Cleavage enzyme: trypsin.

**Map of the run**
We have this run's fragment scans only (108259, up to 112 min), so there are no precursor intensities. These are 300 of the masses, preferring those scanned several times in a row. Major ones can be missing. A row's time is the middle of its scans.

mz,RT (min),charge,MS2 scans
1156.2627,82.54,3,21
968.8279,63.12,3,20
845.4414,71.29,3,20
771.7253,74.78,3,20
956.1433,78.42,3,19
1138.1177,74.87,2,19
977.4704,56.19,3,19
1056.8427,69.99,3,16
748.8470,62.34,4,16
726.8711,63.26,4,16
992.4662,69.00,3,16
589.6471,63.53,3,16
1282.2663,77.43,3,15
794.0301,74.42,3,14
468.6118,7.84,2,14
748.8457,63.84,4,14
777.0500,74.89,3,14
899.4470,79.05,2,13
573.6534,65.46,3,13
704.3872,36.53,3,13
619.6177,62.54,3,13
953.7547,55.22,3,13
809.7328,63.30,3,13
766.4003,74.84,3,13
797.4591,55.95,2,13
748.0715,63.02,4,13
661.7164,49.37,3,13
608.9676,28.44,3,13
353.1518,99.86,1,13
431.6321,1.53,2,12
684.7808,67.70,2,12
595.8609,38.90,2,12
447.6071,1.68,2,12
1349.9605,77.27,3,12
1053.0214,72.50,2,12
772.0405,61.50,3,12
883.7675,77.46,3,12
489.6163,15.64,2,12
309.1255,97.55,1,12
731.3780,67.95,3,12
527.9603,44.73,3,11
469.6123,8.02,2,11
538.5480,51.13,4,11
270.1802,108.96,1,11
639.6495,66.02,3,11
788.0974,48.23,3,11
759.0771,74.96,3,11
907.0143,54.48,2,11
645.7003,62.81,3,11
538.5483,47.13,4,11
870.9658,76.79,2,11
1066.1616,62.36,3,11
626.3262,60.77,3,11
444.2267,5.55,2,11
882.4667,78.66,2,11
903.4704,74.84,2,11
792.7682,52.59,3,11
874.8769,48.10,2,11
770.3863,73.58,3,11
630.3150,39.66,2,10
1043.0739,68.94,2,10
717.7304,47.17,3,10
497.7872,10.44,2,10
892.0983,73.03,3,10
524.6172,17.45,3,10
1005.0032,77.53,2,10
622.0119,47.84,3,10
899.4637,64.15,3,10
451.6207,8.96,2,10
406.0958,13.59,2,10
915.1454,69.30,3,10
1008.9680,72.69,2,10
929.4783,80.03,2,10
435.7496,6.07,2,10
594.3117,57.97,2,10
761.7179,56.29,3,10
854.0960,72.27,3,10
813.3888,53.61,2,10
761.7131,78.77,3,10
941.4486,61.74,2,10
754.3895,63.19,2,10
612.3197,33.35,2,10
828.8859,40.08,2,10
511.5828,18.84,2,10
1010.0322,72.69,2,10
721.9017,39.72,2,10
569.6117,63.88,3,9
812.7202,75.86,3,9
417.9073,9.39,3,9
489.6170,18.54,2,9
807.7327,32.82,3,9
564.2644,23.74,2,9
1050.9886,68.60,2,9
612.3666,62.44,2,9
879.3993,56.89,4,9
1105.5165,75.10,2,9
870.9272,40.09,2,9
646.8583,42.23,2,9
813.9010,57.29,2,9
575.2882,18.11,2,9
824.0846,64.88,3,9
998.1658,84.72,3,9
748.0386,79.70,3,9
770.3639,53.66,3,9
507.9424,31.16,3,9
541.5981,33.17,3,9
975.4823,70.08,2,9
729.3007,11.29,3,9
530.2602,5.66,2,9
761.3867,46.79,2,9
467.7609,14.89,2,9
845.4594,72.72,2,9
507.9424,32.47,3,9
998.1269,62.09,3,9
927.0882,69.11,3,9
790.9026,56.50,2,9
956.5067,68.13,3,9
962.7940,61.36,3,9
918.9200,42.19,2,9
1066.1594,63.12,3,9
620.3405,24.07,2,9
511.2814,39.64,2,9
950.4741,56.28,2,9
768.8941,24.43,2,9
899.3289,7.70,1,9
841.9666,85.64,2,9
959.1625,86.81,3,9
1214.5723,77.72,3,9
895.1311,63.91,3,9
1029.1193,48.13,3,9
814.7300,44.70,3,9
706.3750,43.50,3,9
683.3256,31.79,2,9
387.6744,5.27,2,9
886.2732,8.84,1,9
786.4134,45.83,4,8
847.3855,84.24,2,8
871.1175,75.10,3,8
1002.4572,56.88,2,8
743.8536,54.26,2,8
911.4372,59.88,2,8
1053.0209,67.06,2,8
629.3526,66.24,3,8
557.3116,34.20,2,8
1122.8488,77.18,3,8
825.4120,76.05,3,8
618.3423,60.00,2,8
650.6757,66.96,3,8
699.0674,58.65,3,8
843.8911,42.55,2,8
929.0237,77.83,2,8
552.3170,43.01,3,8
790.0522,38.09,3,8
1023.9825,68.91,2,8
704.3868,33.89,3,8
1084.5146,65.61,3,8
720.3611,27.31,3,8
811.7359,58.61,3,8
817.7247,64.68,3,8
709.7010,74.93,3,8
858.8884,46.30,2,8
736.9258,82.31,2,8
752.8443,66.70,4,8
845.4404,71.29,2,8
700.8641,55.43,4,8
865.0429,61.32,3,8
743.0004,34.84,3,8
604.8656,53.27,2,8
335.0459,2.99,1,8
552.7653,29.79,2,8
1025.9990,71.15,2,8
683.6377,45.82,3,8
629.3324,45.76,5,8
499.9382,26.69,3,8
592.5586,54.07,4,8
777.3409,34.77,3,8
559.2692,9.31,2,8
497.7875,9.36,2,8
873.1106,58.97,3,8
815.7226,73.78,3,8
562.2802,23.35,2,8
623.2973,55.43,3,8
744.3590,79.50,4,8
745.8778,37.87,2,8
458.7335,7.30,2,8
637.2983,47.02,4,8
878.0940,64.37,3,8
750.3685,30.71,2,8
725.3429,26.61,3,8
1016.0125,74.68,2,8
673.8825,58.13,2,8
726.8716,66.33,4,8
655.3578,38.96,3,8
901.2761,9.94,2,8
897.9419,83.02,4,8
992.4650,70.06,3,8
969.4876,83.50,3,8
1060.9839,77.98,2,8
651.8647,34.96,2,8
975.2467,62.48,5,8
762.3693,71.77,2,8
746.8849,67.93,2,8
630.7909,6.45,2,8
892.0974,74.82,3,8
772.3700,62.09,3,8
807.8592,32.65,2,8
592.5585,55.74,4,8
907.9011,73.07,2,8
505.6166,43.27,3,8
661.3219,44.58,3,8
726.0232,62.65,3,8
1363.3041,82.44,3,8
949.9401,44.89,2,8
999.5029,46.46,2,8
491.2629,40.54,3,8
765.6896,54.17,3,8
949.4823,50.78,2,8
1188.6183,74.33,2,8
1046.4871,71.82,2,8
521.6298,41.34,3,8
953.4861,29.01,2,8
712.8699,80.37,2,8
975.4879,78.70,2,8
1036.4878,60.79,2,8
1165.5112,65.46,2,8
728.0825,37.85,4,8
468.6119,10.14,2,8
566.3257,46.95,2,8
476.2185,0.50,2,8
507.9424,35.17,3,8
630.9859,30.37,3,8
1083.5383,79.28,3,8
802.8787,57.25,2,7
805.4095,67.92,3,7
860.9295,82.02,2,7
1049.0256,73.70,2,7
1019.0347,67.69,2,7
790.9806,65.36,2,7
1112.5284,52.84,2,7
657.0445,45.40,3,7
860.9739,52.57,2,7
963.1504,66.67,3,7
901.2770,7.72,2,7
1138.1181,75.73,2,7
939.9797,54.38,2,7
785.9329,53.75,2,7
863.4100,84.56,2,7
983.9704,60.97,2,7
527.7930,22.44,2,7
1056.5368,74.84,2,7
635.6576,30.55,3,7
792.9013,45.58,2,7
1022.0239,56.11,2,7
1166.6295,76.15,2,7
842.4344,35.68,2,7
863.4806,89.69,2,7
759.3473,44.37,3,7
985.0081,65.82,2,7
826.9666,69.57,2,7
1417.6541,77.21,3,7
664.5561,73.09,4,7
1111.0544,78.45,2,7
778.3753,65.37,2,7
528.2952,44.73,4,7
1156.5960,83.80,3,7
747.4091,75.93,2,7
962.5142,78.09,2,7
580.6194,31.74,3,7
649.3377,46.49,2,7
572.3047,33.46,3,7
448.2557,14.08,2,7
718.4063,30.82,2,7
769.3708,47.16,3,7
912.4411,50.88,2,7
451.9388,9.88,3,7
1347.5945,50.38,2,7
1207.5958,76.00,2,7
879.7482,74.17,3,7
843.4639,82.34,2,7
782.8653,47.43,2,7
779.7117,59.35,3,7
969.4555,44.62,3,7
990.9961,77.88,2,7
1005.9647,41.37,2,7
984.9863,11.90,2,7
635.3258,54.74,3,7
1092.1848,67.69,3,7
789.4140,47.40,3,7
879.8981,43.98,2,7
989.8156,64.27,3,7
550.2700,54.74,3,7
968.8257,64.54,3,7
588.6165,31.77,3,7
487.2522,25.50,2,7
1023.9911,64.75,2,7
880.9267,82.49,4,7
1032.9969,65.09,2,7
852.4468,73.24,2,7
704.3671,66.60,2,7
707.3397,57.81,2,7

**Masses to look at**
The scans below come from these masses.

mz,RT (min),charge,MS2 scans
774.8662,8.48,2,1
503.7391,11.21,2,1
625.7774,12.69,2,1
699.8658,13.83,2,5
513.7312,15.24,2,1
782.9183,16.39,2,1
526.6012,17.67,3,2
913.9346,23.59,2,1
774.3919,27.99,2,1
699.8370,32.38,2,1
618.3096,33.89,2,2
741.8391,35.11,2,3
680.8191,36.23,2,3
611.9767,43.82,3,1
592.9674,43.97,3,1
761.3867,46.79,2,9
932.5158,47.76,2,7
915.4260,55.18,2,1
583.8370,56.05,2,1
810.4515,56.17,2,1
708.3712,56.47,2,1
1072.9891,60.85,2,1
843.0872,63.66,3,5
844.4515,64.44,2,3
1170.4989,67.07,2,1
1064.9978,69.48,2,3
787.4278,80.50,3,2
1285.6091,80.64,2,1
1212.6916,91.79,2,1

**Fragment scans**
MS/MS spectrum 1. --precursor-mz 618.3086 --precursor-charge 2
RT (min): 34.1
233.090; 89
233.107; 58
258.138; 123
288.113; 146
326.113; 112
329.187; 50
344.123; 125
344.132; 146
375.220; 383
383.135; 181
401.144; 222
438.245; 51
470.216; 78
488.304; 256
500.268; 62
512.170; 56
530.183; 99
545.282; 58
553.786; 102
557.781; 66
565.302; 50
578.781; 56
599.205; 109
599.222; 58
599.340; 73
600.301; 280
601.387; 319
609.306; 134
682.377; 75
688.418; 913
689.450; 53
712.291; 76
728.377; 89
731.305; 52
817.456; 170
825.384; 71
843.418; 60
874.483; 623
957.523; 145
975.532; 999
Best match: EMTGESLLVEK, probability 99%
Matched peaks: 233.090 is a2, 344.123 is b3-18, 375.220 is y3, 401.144 is b4-18, 488.304 is y4, 530.183 is b5-18, 545.282 is y10-17^2, 553.786 is y10^2, 601.387 is y5, 609.306 is precursor-18^2, 688.418 is y6, 817.456 is y7, 874.483 is y8, 957.523 is y9-18, 975.532 is y9

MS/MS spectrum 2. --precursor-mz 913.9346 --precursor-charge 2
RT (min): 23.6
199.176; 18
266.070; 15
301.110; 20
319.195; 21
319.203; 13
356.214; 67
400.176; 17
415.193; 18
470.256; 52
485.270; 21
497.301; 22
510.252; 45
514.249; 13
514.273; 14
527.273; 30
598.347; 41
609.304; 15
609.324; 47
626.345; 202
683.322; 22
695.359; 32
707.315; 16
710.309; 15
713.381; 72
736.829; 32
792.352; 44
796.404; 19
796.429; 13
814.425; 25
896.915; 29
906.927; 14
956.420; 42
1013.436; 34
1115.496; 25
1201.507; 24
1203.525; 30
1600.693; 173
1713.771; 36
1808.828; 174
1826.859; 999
Best match: IIENGVSTGYSEEEATK, probability 99%
Matched peaks: 199.176 is a2, 301.110 is int ENG, 319.195 is y3, 356.214 is b3, 470.256 is b4, 510.252 is b5-17, 527.273 is b5, 598.347 is a6, 609.324 is b6-17, 626.345 is b6, 695.359 is b7-18, 713.381 is b7, 792.352 is y15-17^2, 796.429 is b8-18, 814.425 is b8, 956.420 is y8, 1013.436 is y9, 1201.507 is y11, 1600.693 is y15, 1713.771 is y16, 1826.859 is precursor

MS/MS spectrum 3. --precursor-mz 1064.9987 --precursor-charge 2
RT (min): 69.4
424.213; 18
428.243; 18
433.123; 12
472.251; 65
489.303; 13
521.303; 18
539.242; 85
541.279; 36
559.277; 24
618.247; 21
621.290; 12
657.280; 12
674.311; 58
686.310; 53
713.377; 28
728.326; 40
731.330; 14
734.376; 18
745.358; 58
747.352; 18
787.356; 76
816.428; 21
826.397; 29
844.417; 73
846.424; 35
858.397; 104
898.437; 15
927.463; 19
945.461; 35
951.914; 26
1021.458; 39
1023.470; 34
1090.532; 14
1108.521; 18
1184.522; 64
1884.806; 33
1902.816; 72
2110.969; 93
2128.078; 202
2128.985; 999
Best match: LLMNSDAVTYYATFDNYK, probability 99%
Matched peaks: 424.213 is y3, 472.251 is b4, 539.242 is y4, 541.279 is b5-18, 559.277 is b5, 657.280 is b6-17, 674.311 is b6, 686.310 is y5, 728.326 is b7-17, 745.358 is b7, 787.356 is y6, 816.428 is a8, 826.397 is b8-18, 844.417 is b8, 858.397 is y7, 927.463 is b9-18, 945.461 is b9, 951.914 is y16^2, 1021.458 is y8, 1090.532 is b10-18, 1108.521 is b10, 1184.522 is y9, 1884.806 is y16-18, 1902.816 is y16, 2128.985 is precursor

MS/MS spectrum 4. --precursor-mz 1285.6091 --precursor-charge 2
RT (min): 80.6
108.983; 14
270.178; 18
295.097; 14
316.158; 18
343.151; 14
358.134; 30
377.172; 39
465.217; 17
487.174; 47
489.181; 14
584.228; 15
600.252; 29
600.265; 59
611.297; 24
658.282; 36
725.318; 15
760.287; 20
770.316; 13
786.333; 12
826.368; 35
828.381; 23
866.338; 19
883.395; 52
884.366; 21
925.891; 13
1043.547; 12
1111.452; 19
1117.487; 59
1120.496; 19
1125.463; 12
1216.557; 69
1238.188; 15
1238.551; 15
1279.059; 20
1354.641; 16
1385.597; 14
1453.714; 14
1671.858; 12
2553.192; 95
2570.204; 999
Best match: NQDEIGENELLVVSFGTSFNDSR, probability 90%
Matched peaks: 358.134 is b3, 377.172 is y3, 487.174 is b4, 600.265 is b5, 725.318 is y6, 786.333 is b7, 826.368 is y7, 883.395 is y8, 1117.487 is y10, 1125.463 is b10-17, 1216.557 is y11, 1238.551 is b11-17, 1354.641 is b12, 1453.714 is b13, 2570.204 is precursor

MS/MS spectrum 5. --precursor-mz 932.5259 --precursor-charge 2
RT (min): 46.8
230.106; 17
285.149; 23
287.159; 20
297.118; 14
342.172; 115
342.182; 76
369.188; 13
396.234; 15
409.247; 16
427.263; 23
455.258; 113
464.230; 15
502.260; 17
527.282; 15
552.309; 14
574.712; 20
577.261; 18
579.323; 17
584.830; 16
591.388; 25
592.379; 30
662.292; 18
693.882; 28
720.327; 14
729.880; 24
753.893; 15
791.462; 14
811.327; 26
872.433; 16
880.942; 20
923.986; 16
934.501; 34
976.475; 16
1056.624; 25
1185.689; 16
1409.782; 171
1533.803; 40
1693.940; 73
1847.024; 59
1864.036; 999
Best match: [Carbamidomethyl]-INGIPQQHTQVLFIAK, probability 90%
Matched peaks: 342.182 is b3, 427.263 is a4, 455.258 is b4, 552.309 is b5, 591.388 is y5, 693.882 is b12^2, 1056.624 is y9, 1409.782 is y12, 1533.803 is b13, 1693.940 is y15, 1864.036 is precursor

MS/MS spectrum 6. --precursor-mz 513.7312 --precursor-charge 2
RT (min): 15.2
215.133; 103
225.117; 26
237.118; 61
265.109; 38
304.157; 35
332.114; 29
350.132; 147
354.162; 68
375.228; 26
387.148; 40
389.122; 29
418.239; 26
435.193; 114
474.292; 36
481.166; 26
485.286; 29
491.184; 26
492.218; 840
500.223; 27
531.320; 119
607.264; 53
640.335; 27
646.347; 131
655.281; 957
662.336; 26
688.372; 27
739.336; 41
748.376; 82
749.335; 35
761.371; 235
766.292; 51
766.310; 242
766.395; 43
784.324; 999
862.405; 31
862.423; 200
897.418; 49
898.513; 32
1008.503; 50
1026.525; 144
Best match: EIEYGMER, probability 99%
Matched peaks: 215.133 is a2, 225.117 is b2-18, 304.157 is y2, 350.132 is int EYG, 354.162 is b3-18, 435.193 is y3, 481.166 is int EYGM, 492.218 is y4, 655.281 is y5, 766.310 is y6-18, 784.324 is y6, 897.418 is y7

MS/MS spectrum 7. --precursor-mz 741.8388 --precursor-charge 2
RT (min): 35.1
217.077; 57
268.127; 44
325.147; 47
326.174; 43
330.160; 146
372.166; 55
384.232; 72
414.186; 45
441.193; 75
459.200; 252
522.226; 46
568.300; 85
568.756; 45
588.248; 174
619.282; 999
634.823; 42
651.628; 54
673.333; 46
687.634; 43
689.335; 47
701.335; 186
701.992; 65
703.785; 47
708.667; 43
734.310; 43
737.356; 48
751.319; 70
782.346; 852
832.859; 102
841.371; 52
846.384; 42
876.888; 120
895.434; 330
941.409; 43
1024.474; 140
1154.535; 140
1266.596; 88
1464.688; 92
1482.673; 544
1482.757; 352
Best match: SELEEIYPC[Carbamidomethyl]ASGK, probability 99%
Matched peaks: 217.077 is b2, 330.160 is b3, 441.193 is b4-18, 459.200 is b4, 522.226 is y5, 568.756 is y10-17^2, 588.248 is b5, 619.282 is y6, 673.333 is a6, 689.335 is y12-18^2, 701.335 is b6, 782.346 is y7, 846.384 is b7-18, 895.434 is y8, 1024.474 is y9, 1266.596 is y11, 1482.673 is precursor

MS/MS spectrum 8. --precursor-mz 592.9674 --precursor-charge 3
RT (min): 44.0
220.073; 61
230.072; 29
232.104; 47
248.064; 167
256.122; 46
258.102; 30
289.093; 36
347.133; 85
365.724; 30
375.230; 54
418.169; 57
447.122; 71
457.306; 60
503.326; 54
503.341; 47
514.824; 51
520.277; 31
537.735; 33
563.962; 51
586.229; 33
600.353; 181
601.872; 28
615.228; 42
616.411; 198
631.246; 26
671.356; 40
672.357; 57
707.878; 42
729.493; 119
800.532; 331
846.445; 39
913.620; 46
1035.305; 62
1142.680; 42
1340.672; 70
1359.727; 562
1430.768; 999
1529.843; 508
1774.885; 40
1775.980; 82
Best match: SC[Carbamidomethyl]VAC[Carbamidomethyl]GNDIALIKLSR, probability 99%
Matched peaks: 220.073 is a2, 248.064 is b2, 289.093 is int AC[Carbamidomethyl]G, 347.133 is b3, 375.230 is y3, 418.169 is b4, 457.306 is y8^2, 503.326 is y4, 514.824 is y9^2, 563.962 is y15^3, 600.353 is y11^2, 616.411 is y5, 671.356 is y12-18^2, 729.493 is y6, 800.532 is y7, 913.620 is y8, 1142.680 is y10, 1359.727 is y12, 1430.768 is y13, 1529.843 is y14

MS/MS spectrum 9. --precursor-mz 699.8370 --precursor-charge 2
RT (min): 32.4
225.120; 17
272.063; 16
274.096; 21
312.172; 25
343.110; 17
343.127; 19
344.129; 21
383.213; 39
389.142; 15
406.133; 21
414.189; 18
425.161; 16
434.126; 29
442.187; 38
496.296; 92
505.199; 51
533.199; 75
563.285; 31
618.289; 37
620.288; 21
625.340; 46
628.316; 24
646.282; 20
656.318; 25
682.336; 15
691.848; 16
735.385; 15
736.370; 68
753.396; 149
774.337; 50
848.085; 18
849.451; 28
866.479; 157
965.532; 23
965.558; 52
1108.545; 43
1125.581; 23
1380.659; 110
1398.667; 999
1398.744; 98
Best match: SGEC[Carbamidomethyl]VLQELAHR, probability 99%
Matched peaks: 312.172 is y2, 383.213 is y3, 434.126 is b4, 496.296 is y4, 533.199 is b5, 563.285 is y9^2, 618.289 is a6, 625.340 is y5, 646.282 is b6, 656.318 is y11^2, 735.385 is y6-18, 736.370 is y6-17, 753.396 is y6, 774.337 is b7, 849.451 is y7-17, 866.479 is y7, 965.558 is y8, 1108.545 is y9-17, 1125.581 is y9, 1398.667 is precursor

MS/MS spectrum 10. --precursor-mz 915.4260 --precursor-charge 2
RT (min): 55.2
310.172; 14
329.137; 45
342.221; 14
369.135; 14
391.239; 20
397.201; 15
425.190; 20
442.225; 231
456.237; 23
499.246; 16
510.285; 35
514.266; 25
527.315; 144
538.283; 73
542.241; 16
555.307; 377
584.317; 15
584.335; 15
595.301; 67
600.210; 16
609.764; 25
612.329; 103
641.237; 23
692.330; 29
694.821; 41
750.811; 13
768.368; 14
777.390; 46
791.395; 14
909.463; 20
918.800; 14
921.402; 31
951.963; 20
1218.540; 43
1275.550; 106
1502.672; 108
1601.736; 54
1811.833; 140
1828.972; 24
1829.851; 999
Best match: LDVNIGPAENDGEDLMK, probability 99%
Matched peaks: 310.172 is b3-18, 391.239 is y3, 442.225 is b4, 527.315 is a5, 538.283 is b5-17, 555.307 is b5, 584.335 is a6, 595.301 is b6-17, 609.764 is y11^2, 612.329 is b6, 692.330 is y6, 694.821 is y13^2, 909.463 is b9, 921.402 is y8, 1218.540 is y11, 1275.550 is y12, 1502.672 is y14, 1601.736 is y15, 1829.851 is precursor

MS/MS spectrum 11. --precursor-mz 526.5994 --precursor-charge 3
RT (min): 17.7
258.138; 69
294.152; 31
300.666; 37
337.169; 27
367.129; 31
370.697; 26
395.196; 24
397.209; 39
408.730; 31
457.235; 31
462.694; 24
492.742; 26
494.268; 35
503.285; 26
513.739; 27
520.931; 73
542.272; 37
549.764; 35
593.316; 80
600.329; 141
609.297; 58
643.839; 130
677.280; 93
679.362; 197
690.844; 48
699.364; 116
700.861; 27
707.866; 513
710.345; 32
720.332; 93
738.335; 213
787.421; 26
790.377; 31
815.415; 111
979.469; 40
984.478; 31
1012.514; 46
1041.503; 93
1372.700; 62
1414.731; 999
Best match: YGATARPFNPEVQK, probability 90%
Matched peaks: 258.138 is y2-17, 300.666 is y5^2, 503.285 is y4, 520.931 is precursor-17^3, 593.316 is y10^2, 600.329 is y5, 643.839 is y11^2, 679.362 is y12^2, 707.866 is y13^2, 1414.731 is y13

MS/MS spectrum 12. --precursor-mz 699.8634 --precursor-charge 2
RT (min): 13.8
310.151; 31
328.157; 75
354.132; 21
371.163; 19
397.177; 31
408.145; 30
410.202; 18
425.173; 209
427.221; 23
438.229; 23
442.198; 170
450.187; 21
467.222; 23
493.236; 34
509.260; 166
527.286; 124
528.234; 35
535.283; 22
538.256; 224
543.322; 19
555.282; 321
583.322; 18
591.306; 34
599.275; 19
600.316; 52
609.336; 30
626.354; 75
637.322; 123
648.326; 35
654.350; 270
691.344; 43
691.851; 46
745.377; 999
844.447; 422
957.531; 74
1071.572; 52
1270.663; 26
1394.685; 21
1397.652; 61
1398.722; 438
Best match: unidentified

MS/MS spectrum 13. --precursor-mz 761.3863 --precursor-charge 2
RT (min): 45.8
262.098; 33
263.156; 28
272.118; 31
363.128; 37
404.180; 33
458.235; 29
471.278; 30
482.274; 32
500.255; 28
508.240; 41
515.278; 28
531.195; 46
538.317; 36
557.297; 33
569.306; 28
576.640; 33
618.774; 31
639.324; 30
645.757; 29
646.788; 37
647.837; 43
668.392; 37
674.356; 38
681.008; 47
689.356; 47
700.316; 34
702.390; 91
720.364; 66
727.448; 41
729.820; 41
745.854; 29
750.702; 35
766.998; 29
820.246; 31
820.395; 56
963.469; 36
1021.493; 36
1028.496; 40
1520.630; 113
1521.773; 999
Best match: unknown

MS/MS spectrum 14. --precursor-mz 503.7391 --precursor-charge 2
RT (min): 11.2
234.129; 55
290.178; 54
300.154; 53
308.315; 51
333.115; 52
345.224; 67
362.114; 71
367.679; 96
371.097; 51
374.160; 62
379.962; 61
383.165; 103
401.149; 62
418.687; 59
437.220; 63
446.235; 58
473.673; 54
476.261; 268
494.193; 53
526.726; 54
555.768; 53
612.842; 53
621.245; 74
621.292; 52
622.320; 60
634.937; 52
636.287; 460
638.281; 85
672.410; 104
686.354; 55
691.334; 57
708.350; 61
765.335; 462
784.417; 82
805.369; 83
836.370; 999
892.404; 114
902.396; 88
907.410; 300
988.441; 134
Best match: VAAEC[Carbamidomethyl]MVAR, probability 99%
Matched peaks: 345.224 is y3, 374.160 is y6-18^2, 383.165 is y6^2, 418.687 is y7^2, 476.261 is y4, 636.287 is y5, 765.335 is y6, 836.370 is y7, 907.410 is y8

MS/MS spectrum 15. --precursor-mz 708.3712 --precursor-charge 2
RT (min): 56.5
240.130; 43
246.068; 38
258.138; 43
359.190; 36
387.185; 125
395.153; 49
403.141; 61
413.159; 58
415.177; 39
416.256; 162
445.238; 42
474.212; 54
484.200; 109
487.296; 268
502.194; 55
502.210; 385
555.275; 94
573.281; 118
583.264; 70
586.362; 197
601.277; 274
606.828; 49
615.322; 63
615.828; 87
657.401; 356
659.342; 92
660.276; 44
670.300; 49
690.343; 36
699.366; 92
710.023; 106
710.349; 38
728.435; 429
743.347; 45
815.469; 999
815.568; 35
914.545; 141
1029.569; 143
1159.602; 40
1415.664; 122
Best match: VSAEDVSAAVAGAIR, probability 99%
Matched peaks: 240.130 is b3-18, 258.138 is b3, 359.190 is a4, 387.185 is b4, 403.141 is int SAED, 415.177 is int AEDV, 416.256 is y4, 484.200 is b5-18, 487.296 is y5, 502.210 is b5, 573.281 is a6, 583.264 is b6-18, 586.362 is y6, 601.277 is b6, 615.322 is y13^2, 615.828 is y13^2+i, 657.401 is y7, 670.300 is b7-18, 699.366 is precursor-18^2, 728.435 is y8, 815.469 is y9, 914.545 is y10, 1029.569 is y11

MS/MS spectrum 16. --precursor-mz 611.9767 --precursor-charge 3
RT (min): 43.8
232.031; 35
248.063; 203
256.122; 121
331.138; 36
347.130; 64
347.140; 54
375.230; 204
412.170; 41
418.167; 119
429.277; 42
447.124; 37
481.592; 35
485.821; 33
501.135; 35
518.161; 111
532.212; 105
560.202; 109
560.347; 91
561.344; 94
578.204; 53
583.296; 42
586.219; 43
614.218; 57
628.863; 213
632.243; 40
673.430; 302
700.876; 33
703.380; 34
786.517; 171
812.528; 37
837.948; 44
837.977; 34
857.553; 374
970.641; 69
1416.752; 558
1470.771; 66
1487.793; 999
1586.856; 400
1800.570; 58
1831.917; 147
Compared with scan 8, the neutral mass is about 57.03 Da heavier. Recurring here: scan 8's b2, b3, b4 and y3. Shifted by that mass: that scan's y4 to 560.347, y5 to 673.430, y6 to 786.517, y7 to 857.553, y8 to 970.641.
Best match: SC[Carbamidomethyl]VAC[Carbamidomethyl]GNDIALIK[Carbamidomethyl]LSR, probability 90%
Matched peaks: 248.063 is b2, 331.138 is int C[Carbamidomethyl]VA, 347.140 is b3, 375.230 is y3, 418.167 is b4, 429.277 is y7^2, 447.124 is int C[Carbamidomethyl]GND, 485.821 is y8^2, 560.202 is b5-18, 560.347 is y4, 578.204 is b5, 628.863 is y11^2, 673.430 is y5, 786.517 is y6, 857.553 is y7, 970.641 is y8, 1416.752 is y12, 1470.771 is y13-17, 1487.793 is y13, 1586.856 is y14

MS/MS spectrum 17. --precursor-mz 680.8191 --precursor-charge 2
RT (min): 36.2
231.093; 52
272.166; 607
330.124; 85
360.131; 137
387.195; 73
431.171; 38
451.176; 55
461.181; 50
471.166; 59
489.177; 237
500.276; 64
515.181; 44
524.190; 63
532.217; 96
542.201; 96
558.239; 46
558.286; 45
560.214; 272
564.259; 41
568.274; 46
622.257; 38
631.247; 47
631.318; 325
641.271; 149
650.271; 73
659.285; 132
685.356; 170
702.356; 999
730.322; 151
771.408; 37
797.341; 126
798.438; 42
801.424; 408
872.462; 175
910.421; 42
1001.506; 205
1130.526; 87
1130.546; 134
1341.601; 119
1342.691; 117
Best match: TEEEAVAMIDPR, probability 99%
Matched peaks: 231.093 is b2, 272.166 is y2, 387.195 is y3, 471.166 is b4-18, 489.177 is b4, 500.276 is y4, 542.201 is b5-18, 560.214 is b5, 631.318 is y5, 641.271 is b6-18, 659.285 is b6, 702.356 is y6, 730.322 is b7, 801.424 is y7, 872.462 is y8, 1001.506 is y9, 1130.546 is y10

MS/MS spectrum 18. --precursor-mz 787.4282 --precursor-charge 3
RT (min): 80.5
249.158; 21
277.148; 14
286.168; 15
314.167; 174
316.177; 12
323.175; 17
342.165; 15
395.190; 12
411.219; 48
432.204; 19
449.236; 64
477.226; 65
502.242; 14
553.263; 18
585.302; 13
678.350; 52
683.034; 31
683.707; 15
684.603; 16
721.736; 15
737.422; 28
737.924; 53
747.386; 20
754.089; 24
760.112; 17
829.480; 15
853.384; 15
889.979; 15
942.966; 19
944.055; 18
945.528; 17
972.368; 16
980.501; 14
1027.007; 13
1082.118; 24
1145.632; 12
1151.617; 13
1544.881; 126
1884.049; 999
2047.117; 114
Best match: AELYPEIAPNTVNNFISLVKK, probability 90%
Matched peaks: 314.167 is b3, 411.219 is int PEIA, 449.236 is a4, 477.226 is b4, 737.422 is y13^2, 829.480 is y15^2, 1544.881 is y14, 1884.049 is y17, 2047.117 is y18

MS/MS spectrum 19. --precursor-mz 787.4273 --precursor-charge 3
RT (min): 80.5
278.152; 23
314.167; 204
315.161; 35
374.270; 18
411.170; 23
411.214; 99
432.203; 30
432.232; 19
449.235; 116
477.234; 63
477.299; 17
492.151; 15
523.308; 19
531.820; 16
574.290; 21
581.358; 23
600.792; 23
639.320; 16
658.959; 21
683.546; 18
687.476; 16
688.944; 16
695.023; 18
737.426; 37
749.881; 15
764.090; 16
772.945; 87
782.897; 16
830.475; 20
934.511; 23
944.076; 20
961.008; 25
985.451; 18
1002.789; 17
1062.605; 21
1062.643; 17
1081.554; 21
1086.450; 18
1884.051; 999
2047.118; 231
Same precursor as scan 18 and at about the same time. Shared peaks include scan 18's b3, b4, y13^2, y17 and y18.
Best match: AELYPEIAPNTVNNFISLVKK, probability 90%
Matched peaks: 314.167 is b3, 374.270 is y3, 477.234 is b4, 523.308 is y9-17^2, 531.820 is y9^2, 574.290 is b5, 581.358 is y10^2, 687.476 is y6, 737.426 is y13^2, 772.945 is y14^2, 1062.643 is y9, 1884.051 is y17, 2047.118 is y18

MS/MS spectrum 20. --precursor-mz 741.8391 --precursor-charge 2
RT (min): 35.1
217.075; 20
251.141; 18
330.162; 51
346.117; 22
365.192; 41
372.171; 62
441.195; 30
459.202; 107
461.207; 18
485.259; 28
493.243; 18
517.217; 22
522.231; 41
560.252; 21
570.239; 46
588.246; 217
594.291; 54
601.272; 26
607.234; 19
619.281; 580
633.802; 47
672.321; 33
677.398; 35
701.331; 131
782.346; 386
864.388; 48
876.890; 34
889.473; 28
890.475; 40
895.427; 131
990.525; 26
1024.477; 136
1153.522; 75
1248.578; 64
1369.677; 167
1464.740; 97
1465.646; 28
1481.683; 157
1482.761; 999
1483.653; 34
Same precursor as scan 7 and at about the same time. The peaks in common include that scan's b4, b5, b6, y5, y6, y7, y8 and y9.
Best match: SELEEIYPC[Carbamidomethyl]ASGK, probability 99%
Matched peaks: 330.162 is b3, 441.195 is b4-18, 459.202 is b4, 485.259 is int LEEI, 522.231 is y5, 560.252 is a5, 570.239 is b5-18, 588.246 is b5, 601.272 is y6-18, 619.281 is y6, 633.802 is y11^2, 701.331 is b6, 782.346 is y7, 864.388 is b7, 895.427 is y8, 1024.477 is y9, 1153.522 is y10, 1248.578 is y11-18

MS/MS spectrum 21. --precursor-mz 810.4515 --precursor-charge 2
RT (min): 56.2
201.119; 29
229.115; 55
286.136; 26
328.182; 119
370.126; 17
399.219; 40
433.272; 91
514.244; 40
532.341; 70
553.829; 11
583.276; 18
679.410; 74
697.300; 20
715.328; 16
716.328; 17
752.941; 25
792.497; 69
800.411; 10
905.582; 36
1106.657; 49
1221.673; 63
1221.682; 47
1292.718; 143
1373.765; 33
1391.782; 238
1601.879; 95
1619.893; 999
Best match: DIVADGGSILFVGTKK, probability 99%
Matched peaks: 201.119 is a2, 229.115 is b2, 286.136 is int VAD, 328.182 is b3, 399.219 is b4, 433.272 is y4, 514.244 is b5, 532.341 is y5, 553.829 is y11^2, 679.410 is y6, 697.300 is b8-18, 715.328 is b8, 752.941 is y15^2, 792.497 is y7, 905.582 is y8, 1106.657 is y11, 1221.682 is y12, 1292.718 is y13, 1373.765 is y14-18, 1391.782 is y14, 1619.893 is precursor

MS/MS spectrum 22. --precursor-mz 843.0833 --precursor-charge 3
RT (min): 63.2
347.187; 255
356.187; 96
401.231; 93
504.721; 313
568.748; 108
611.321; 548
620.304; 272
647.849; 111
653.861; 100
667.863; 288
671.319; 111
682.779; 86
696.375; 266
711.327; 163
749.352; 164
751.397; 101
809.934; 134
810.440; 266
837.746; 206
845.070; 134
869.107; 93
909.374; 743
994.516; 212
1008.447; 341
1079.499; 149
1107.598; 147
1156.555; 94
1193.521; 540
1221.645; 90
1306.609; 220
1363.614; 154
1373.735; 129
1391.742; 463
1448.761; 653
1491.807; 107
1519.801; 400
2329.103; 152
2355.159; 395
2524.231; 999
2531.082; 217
Best match: VVTVEEHSIIGGLGGAVC[Carbamidomethyl]EC[Carbamidomethyl]LAEK, probability 99%
Matched peaks: 347.187 is y3, 504.721 is y8^2, 568.748 is y10^2, 611.321 is b12^2, 620.304 is y5, 667.863 is b13^2, 696.375 is b14^2, 749.352 is y6, 751.397 is b16-18^2, 809.934 is b17^2, 909.374 is y7, 994.516 is b9, 1008.447 is y8, 1107.598 is b10, 1156.555 is y22-17^2, 1193.521 is y11, 1221.645 is b12, 1306.609 is y12, 1363.614 is y13, 1373.735 is b14-18, 1391.742 is b14, 1448.761 is b15, 1491.807 is a16, 1519.801 is b16, 2329.103 is y22

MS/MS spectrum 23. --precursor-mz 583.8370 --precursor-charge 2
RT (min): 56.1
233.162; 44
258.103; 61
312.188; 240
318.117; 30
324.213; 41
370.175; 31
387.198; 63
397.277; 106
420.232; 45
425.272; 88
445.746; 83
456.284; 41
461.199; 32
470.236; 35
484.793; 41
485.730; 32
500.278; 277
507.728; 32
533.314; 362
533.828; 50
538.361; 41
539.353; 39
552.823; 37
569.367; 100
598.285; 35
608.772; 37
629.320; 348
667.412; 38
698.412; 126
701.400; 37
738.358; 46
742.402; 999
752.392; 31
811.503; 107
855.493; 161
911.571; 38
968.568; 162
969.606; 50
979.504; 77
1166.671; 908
Best match: TPLIIEIPDR, probability 99%
Matched peaks: 312.188 is b3, 370.175 is y3-17, 387.198 is y3, 397.277 is a4, 425.272 is b4, 484.793 is y8^2, 500.278 is y4, 533.314 is y9^2, 538.361 is b5, 629.320 is y5, 742.402 is y6, 855.493 is y7, 968.568 is y8, 1166.671 is precursor

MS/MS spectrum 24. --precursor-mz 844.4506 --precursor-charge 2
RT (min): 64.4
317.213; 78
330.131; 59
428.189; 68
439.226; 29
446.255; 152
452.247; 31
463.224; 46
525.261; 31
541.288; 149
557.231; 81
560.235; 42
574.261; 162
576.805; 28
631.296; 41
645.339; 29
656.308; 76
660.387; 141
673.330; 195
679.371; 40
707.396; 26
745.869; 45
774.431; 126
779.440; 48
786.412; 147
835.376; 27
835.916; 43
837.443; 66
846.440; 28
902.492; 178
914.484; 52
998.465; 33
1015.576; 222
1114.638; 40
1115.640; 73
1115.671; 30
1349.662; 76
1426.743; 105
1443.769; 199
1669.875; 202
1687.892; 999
Best match: MISNQVLQNTLEGLK, probability 99%
Matched peaks: 317.213 is y3, 428.189 is b4-18, 446.255 is y4, 557.231 is b5-17, 574.261 is b5, 645.339 is a6, 656.308 is b6-17, 660.387 is y6, 673.330 is b6, 774.431 is y7, 786.412 is b7, 902.492 is y8, 1015.576 is y9, 1114.638 is y10, 1426.743 is y13-17, 1443.769 is y13, 1687.892 is precursor

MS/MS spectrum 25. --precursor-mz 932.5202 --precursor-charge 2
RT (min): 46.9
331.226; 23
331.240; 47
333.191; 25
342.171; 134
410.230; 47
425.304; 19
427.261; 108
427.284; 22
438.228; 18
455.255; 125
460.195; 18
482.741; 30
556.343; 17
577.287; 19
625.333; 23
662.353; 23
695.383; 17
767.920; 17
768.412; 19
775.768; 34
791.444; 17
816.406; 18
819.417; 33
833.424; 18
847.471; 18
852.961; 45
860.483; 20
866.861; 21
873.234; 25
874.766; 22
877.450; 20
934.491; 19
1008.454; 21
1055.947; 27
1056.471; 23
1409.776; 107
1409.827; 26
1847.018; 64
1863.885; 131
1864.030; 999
Best match: [Carbamidomethyl]-INGIPQQHTQVLFIAK, probability 40% / other, probability 60%
Matched peaks: 331.240 is y3, 342.171 is b3, 427.261 is a4, 438.228 is b4-17, 455.255 is b4, 662.353 is b6-18, 847.471 is y15^2, 1409.776 is y12, 1864.030 is precursor

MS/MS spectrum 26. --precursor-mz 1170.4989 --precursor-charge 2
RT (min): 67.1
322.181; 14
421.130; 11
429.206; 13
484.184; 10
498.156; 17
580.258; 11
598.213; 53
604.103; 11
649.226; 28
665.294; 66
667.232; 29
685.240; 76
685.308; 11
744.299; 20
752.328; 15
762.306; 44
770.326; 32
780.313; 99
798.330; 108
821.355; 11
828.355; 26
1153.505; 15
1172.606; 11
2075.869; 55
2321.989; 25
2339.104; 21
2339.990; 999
Best match: TYSMDSLPQELSC[Carbamidomethyl]YGNGDFR, probability 90%
Matched peaks: 322.181 is y2, 598.213 is b5, 665.294 is y6, 667.232 is b6-18, 685.240 is b6, 770.326 is a7, 780.313 is b7-18, 798.330 is b7, 828.355 is y7, 2075.869 is y18

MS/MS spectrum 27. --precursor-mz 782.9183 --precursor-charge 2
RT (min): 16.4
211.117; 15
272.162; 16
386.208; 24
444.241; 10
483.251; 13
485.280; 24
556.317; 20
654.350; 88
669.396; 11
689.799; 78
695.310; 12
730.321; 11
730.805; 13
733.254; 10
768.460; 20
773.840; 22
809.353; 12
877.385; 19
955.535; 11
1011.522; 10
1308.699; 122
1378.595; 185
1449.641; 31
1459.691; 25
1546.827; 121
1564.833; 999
Best match: EKPQQGEVLAVGPGR, probability 90%
Matched peaks: 386.208 is y4, 483.251 is b4, 485.280 is y5, 556.317 is y6, 654.350 is y13^2, 669.396 is y7, 768.460 is y8, 1564.833 is precursor

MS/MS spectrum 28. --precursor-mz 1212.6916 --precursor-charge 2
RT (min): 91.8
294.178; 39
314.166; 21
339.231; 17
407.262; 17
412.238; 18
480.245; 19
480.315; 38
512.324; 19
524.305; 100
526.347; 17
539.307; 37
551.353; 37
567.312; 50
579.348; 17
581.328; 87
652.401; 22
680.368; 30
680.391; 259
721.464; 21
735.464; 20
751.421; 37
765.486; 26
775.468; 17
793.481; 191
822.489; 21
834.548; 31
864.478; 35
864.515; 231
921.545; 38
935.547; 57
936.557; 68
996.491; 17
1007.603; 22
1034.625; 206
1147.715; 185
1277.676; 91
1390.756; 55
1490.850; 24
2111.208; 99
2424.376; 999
Best match: no reliable match

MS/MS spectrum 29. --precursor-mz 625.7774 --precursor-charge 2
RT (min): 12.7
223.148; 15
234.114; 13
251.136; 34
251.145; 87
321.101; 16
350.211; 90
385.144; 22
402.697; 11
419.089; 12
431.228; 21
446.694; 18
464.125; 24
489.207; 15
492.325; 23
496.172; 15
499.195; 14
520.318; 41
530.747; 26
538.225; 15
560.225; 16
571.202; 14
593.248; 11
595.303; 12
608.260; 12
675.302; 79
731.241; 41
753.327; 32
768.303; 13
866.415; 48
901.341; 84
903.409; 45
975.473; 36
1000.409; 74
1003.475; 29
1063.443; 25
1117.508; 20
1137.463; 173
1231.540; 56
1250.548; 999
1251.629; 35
Best match: LHVGIC[Carbamidomethyl]GEHGGD, probability 99%
Matched peaks: 251.145 is b2, 350.211 is b3, 385.144 is y4, 492.325 is a5, 496.172 is y5-18, 520.318 is b5, 530.747 is b10^2, 560.225 is y11-18^2, 571.202 is y6, 731.241 is y7, 866.415 is b8, 901.341 is y9, 975.473 is a9, 1000.409 is y10, 1003.475 is b9, 1117.508 is b11, 1137.463 is y11, 1250.548 is precursor

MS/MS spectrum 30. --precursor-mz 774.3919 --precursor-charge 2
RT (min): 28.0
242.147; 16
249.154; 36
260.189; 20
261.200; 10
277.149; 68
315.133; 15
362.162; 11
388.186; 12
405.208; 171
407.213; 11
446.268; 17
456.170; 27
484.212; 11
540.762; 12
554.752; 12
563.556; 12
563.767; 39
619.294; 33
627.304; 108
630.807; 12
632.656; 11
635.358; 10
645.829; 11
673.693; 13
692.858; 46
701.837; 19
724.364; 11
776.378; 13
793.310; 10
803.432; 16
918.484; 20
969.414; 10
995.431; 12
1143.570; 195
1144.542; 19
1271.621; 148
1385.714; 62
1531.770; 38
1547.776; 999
Best match: YLQPENDNKWLK, probability 90%
Matched peaks: 249.154 is a2, 260.189 is y2, 277.149 is b2, 388.186 is b3-17, 405.208 is b3, 446.268 is y3, 456.170 is int PEND, 563.767 is y9-17^2, 627.304 is y10-18^2, 692.858 is y11^2, 803.432 is y6, 1143.570 is y9, 1271.621 is y10, 1547.776 is precursor

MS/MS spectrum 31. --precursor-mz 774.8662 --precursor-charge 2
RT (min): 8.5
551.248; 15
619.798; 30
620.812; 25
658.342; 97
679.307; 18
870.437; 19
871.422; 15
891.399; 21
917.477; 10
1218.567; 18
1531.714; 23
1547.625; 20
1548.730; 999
Best match: HVGQEQPDPVTDAR, probability 60% / other, probability 40%
Matched peaks: 551.248 is b5, 658.342 is y6, 679.307 is b6, 870.437 is y8, 891.399 is b8

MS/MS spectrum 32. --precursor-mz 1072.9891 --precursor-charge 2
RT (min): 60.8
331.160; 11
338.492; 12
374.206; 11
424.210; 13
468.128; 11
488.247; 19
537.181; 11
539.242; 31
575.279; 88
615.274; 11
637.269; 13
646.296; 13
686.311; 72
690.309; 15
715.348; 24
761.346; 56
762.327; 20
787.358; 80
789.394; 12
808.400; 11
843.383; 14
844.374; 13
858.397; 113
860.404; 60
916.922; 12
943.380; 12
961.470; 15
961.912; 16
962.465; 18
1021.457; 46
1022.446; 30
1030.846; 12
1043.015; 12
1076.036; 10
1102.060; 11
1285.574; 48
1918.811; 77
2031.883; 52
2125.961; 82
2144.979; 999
Compared with scan 3, this peptide measures about 15.98 Da heavier. The peaks in common include that scan's y3, y4, y5, y6, y7 and y8. Moved by the same mass: scan 3's b7 to 761.346, b8 to 860.404, y16 to 1918.811.
Best match: LLM[Oxidation]NSDAVTYYATFDNYK, probability 99%
Matched peaks: 374.206 is b3, 424.210 is y3, 488.247 is b4, 539.242 is y4, 575.279 is b5, 686.311 is y5, 690.309 is b6, 761.346 is b7, 787.358 is y6, 843.383 is b8-17, 858.397 is y7, 860.404 is b8, 961.470 is b9, 1021.457 is y8, 1285.574 is y10, 1918.811 is y16, 2031.883 is y17, 2144.979 is precursor

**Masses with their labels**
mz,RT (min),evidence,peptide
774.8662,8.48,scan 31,HVGQEQPDPVTDAR (uncertain)
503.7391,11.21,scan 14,VAAEC[Carbamidomethyl]MVAR
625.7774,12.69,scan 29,LHVGIC[Carbamidomethyl]GEHGGD
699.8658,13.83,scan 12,unknown
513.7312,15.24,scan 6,EIEYGMER
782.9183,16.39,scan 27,EKPQQGEVLAVGPGR
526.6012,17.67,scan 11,YGATARPFNPEVQK
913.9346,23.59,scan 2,IIENGVSTGYSEEEATK
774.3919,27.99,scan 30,YLQPENDNKWLK
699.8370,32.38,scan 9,SGEC[Carbamidomethyl]VLQELAHR
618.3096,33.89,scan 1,EMTGESLLVEK
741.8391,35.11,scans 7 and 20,SELEEIYPC[Carbamidomethyl]ASGK
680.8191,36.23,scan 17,TEEEAVAMIDPR
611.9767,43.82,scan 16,SC[Carbamidomethyl]VAC[Carbamidomethyl]GNDIALIK[Carbamidomethyl]LSR
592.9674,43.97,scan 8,SC[Carbamidomethyl]VAC[Carbamidomethyl]GNDIALIKLSR
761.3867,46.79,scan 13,unknown
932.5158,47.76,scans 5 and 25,[Carbamidomethyl]-INGIPQQHTQVLFIAK
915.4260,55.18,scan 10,LDVNIGPAENDGEDLMK
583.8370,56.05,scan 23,TPLIIEIPDR
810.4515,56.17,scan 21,DIVADGGSILFVGTKK
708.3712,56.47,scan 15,VSAEDVSAAVAGAIR
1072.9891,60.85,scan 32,LLM[Oxidation]NSDAVTYYATFDNYK
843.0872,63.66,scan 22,VVTVEEHSIIGGLGGAVC[Carbamidomethyl]EC[Carbamidomethyl]LAEK
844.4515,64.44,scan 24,MISNQVLQNTLEGLK
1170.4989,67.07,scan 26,TYSMDSLPQELSC[Carbamidomethyl]YGNGDFR
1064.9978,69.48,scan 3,LLMNSDAVTYYATFDNYK
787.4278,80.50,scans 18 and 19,AELYPEIAPNTVNNFISLVKK
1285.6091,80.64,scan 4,NQDEIGENELLVVSFGTSFNDSR
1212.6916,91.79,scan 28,unknown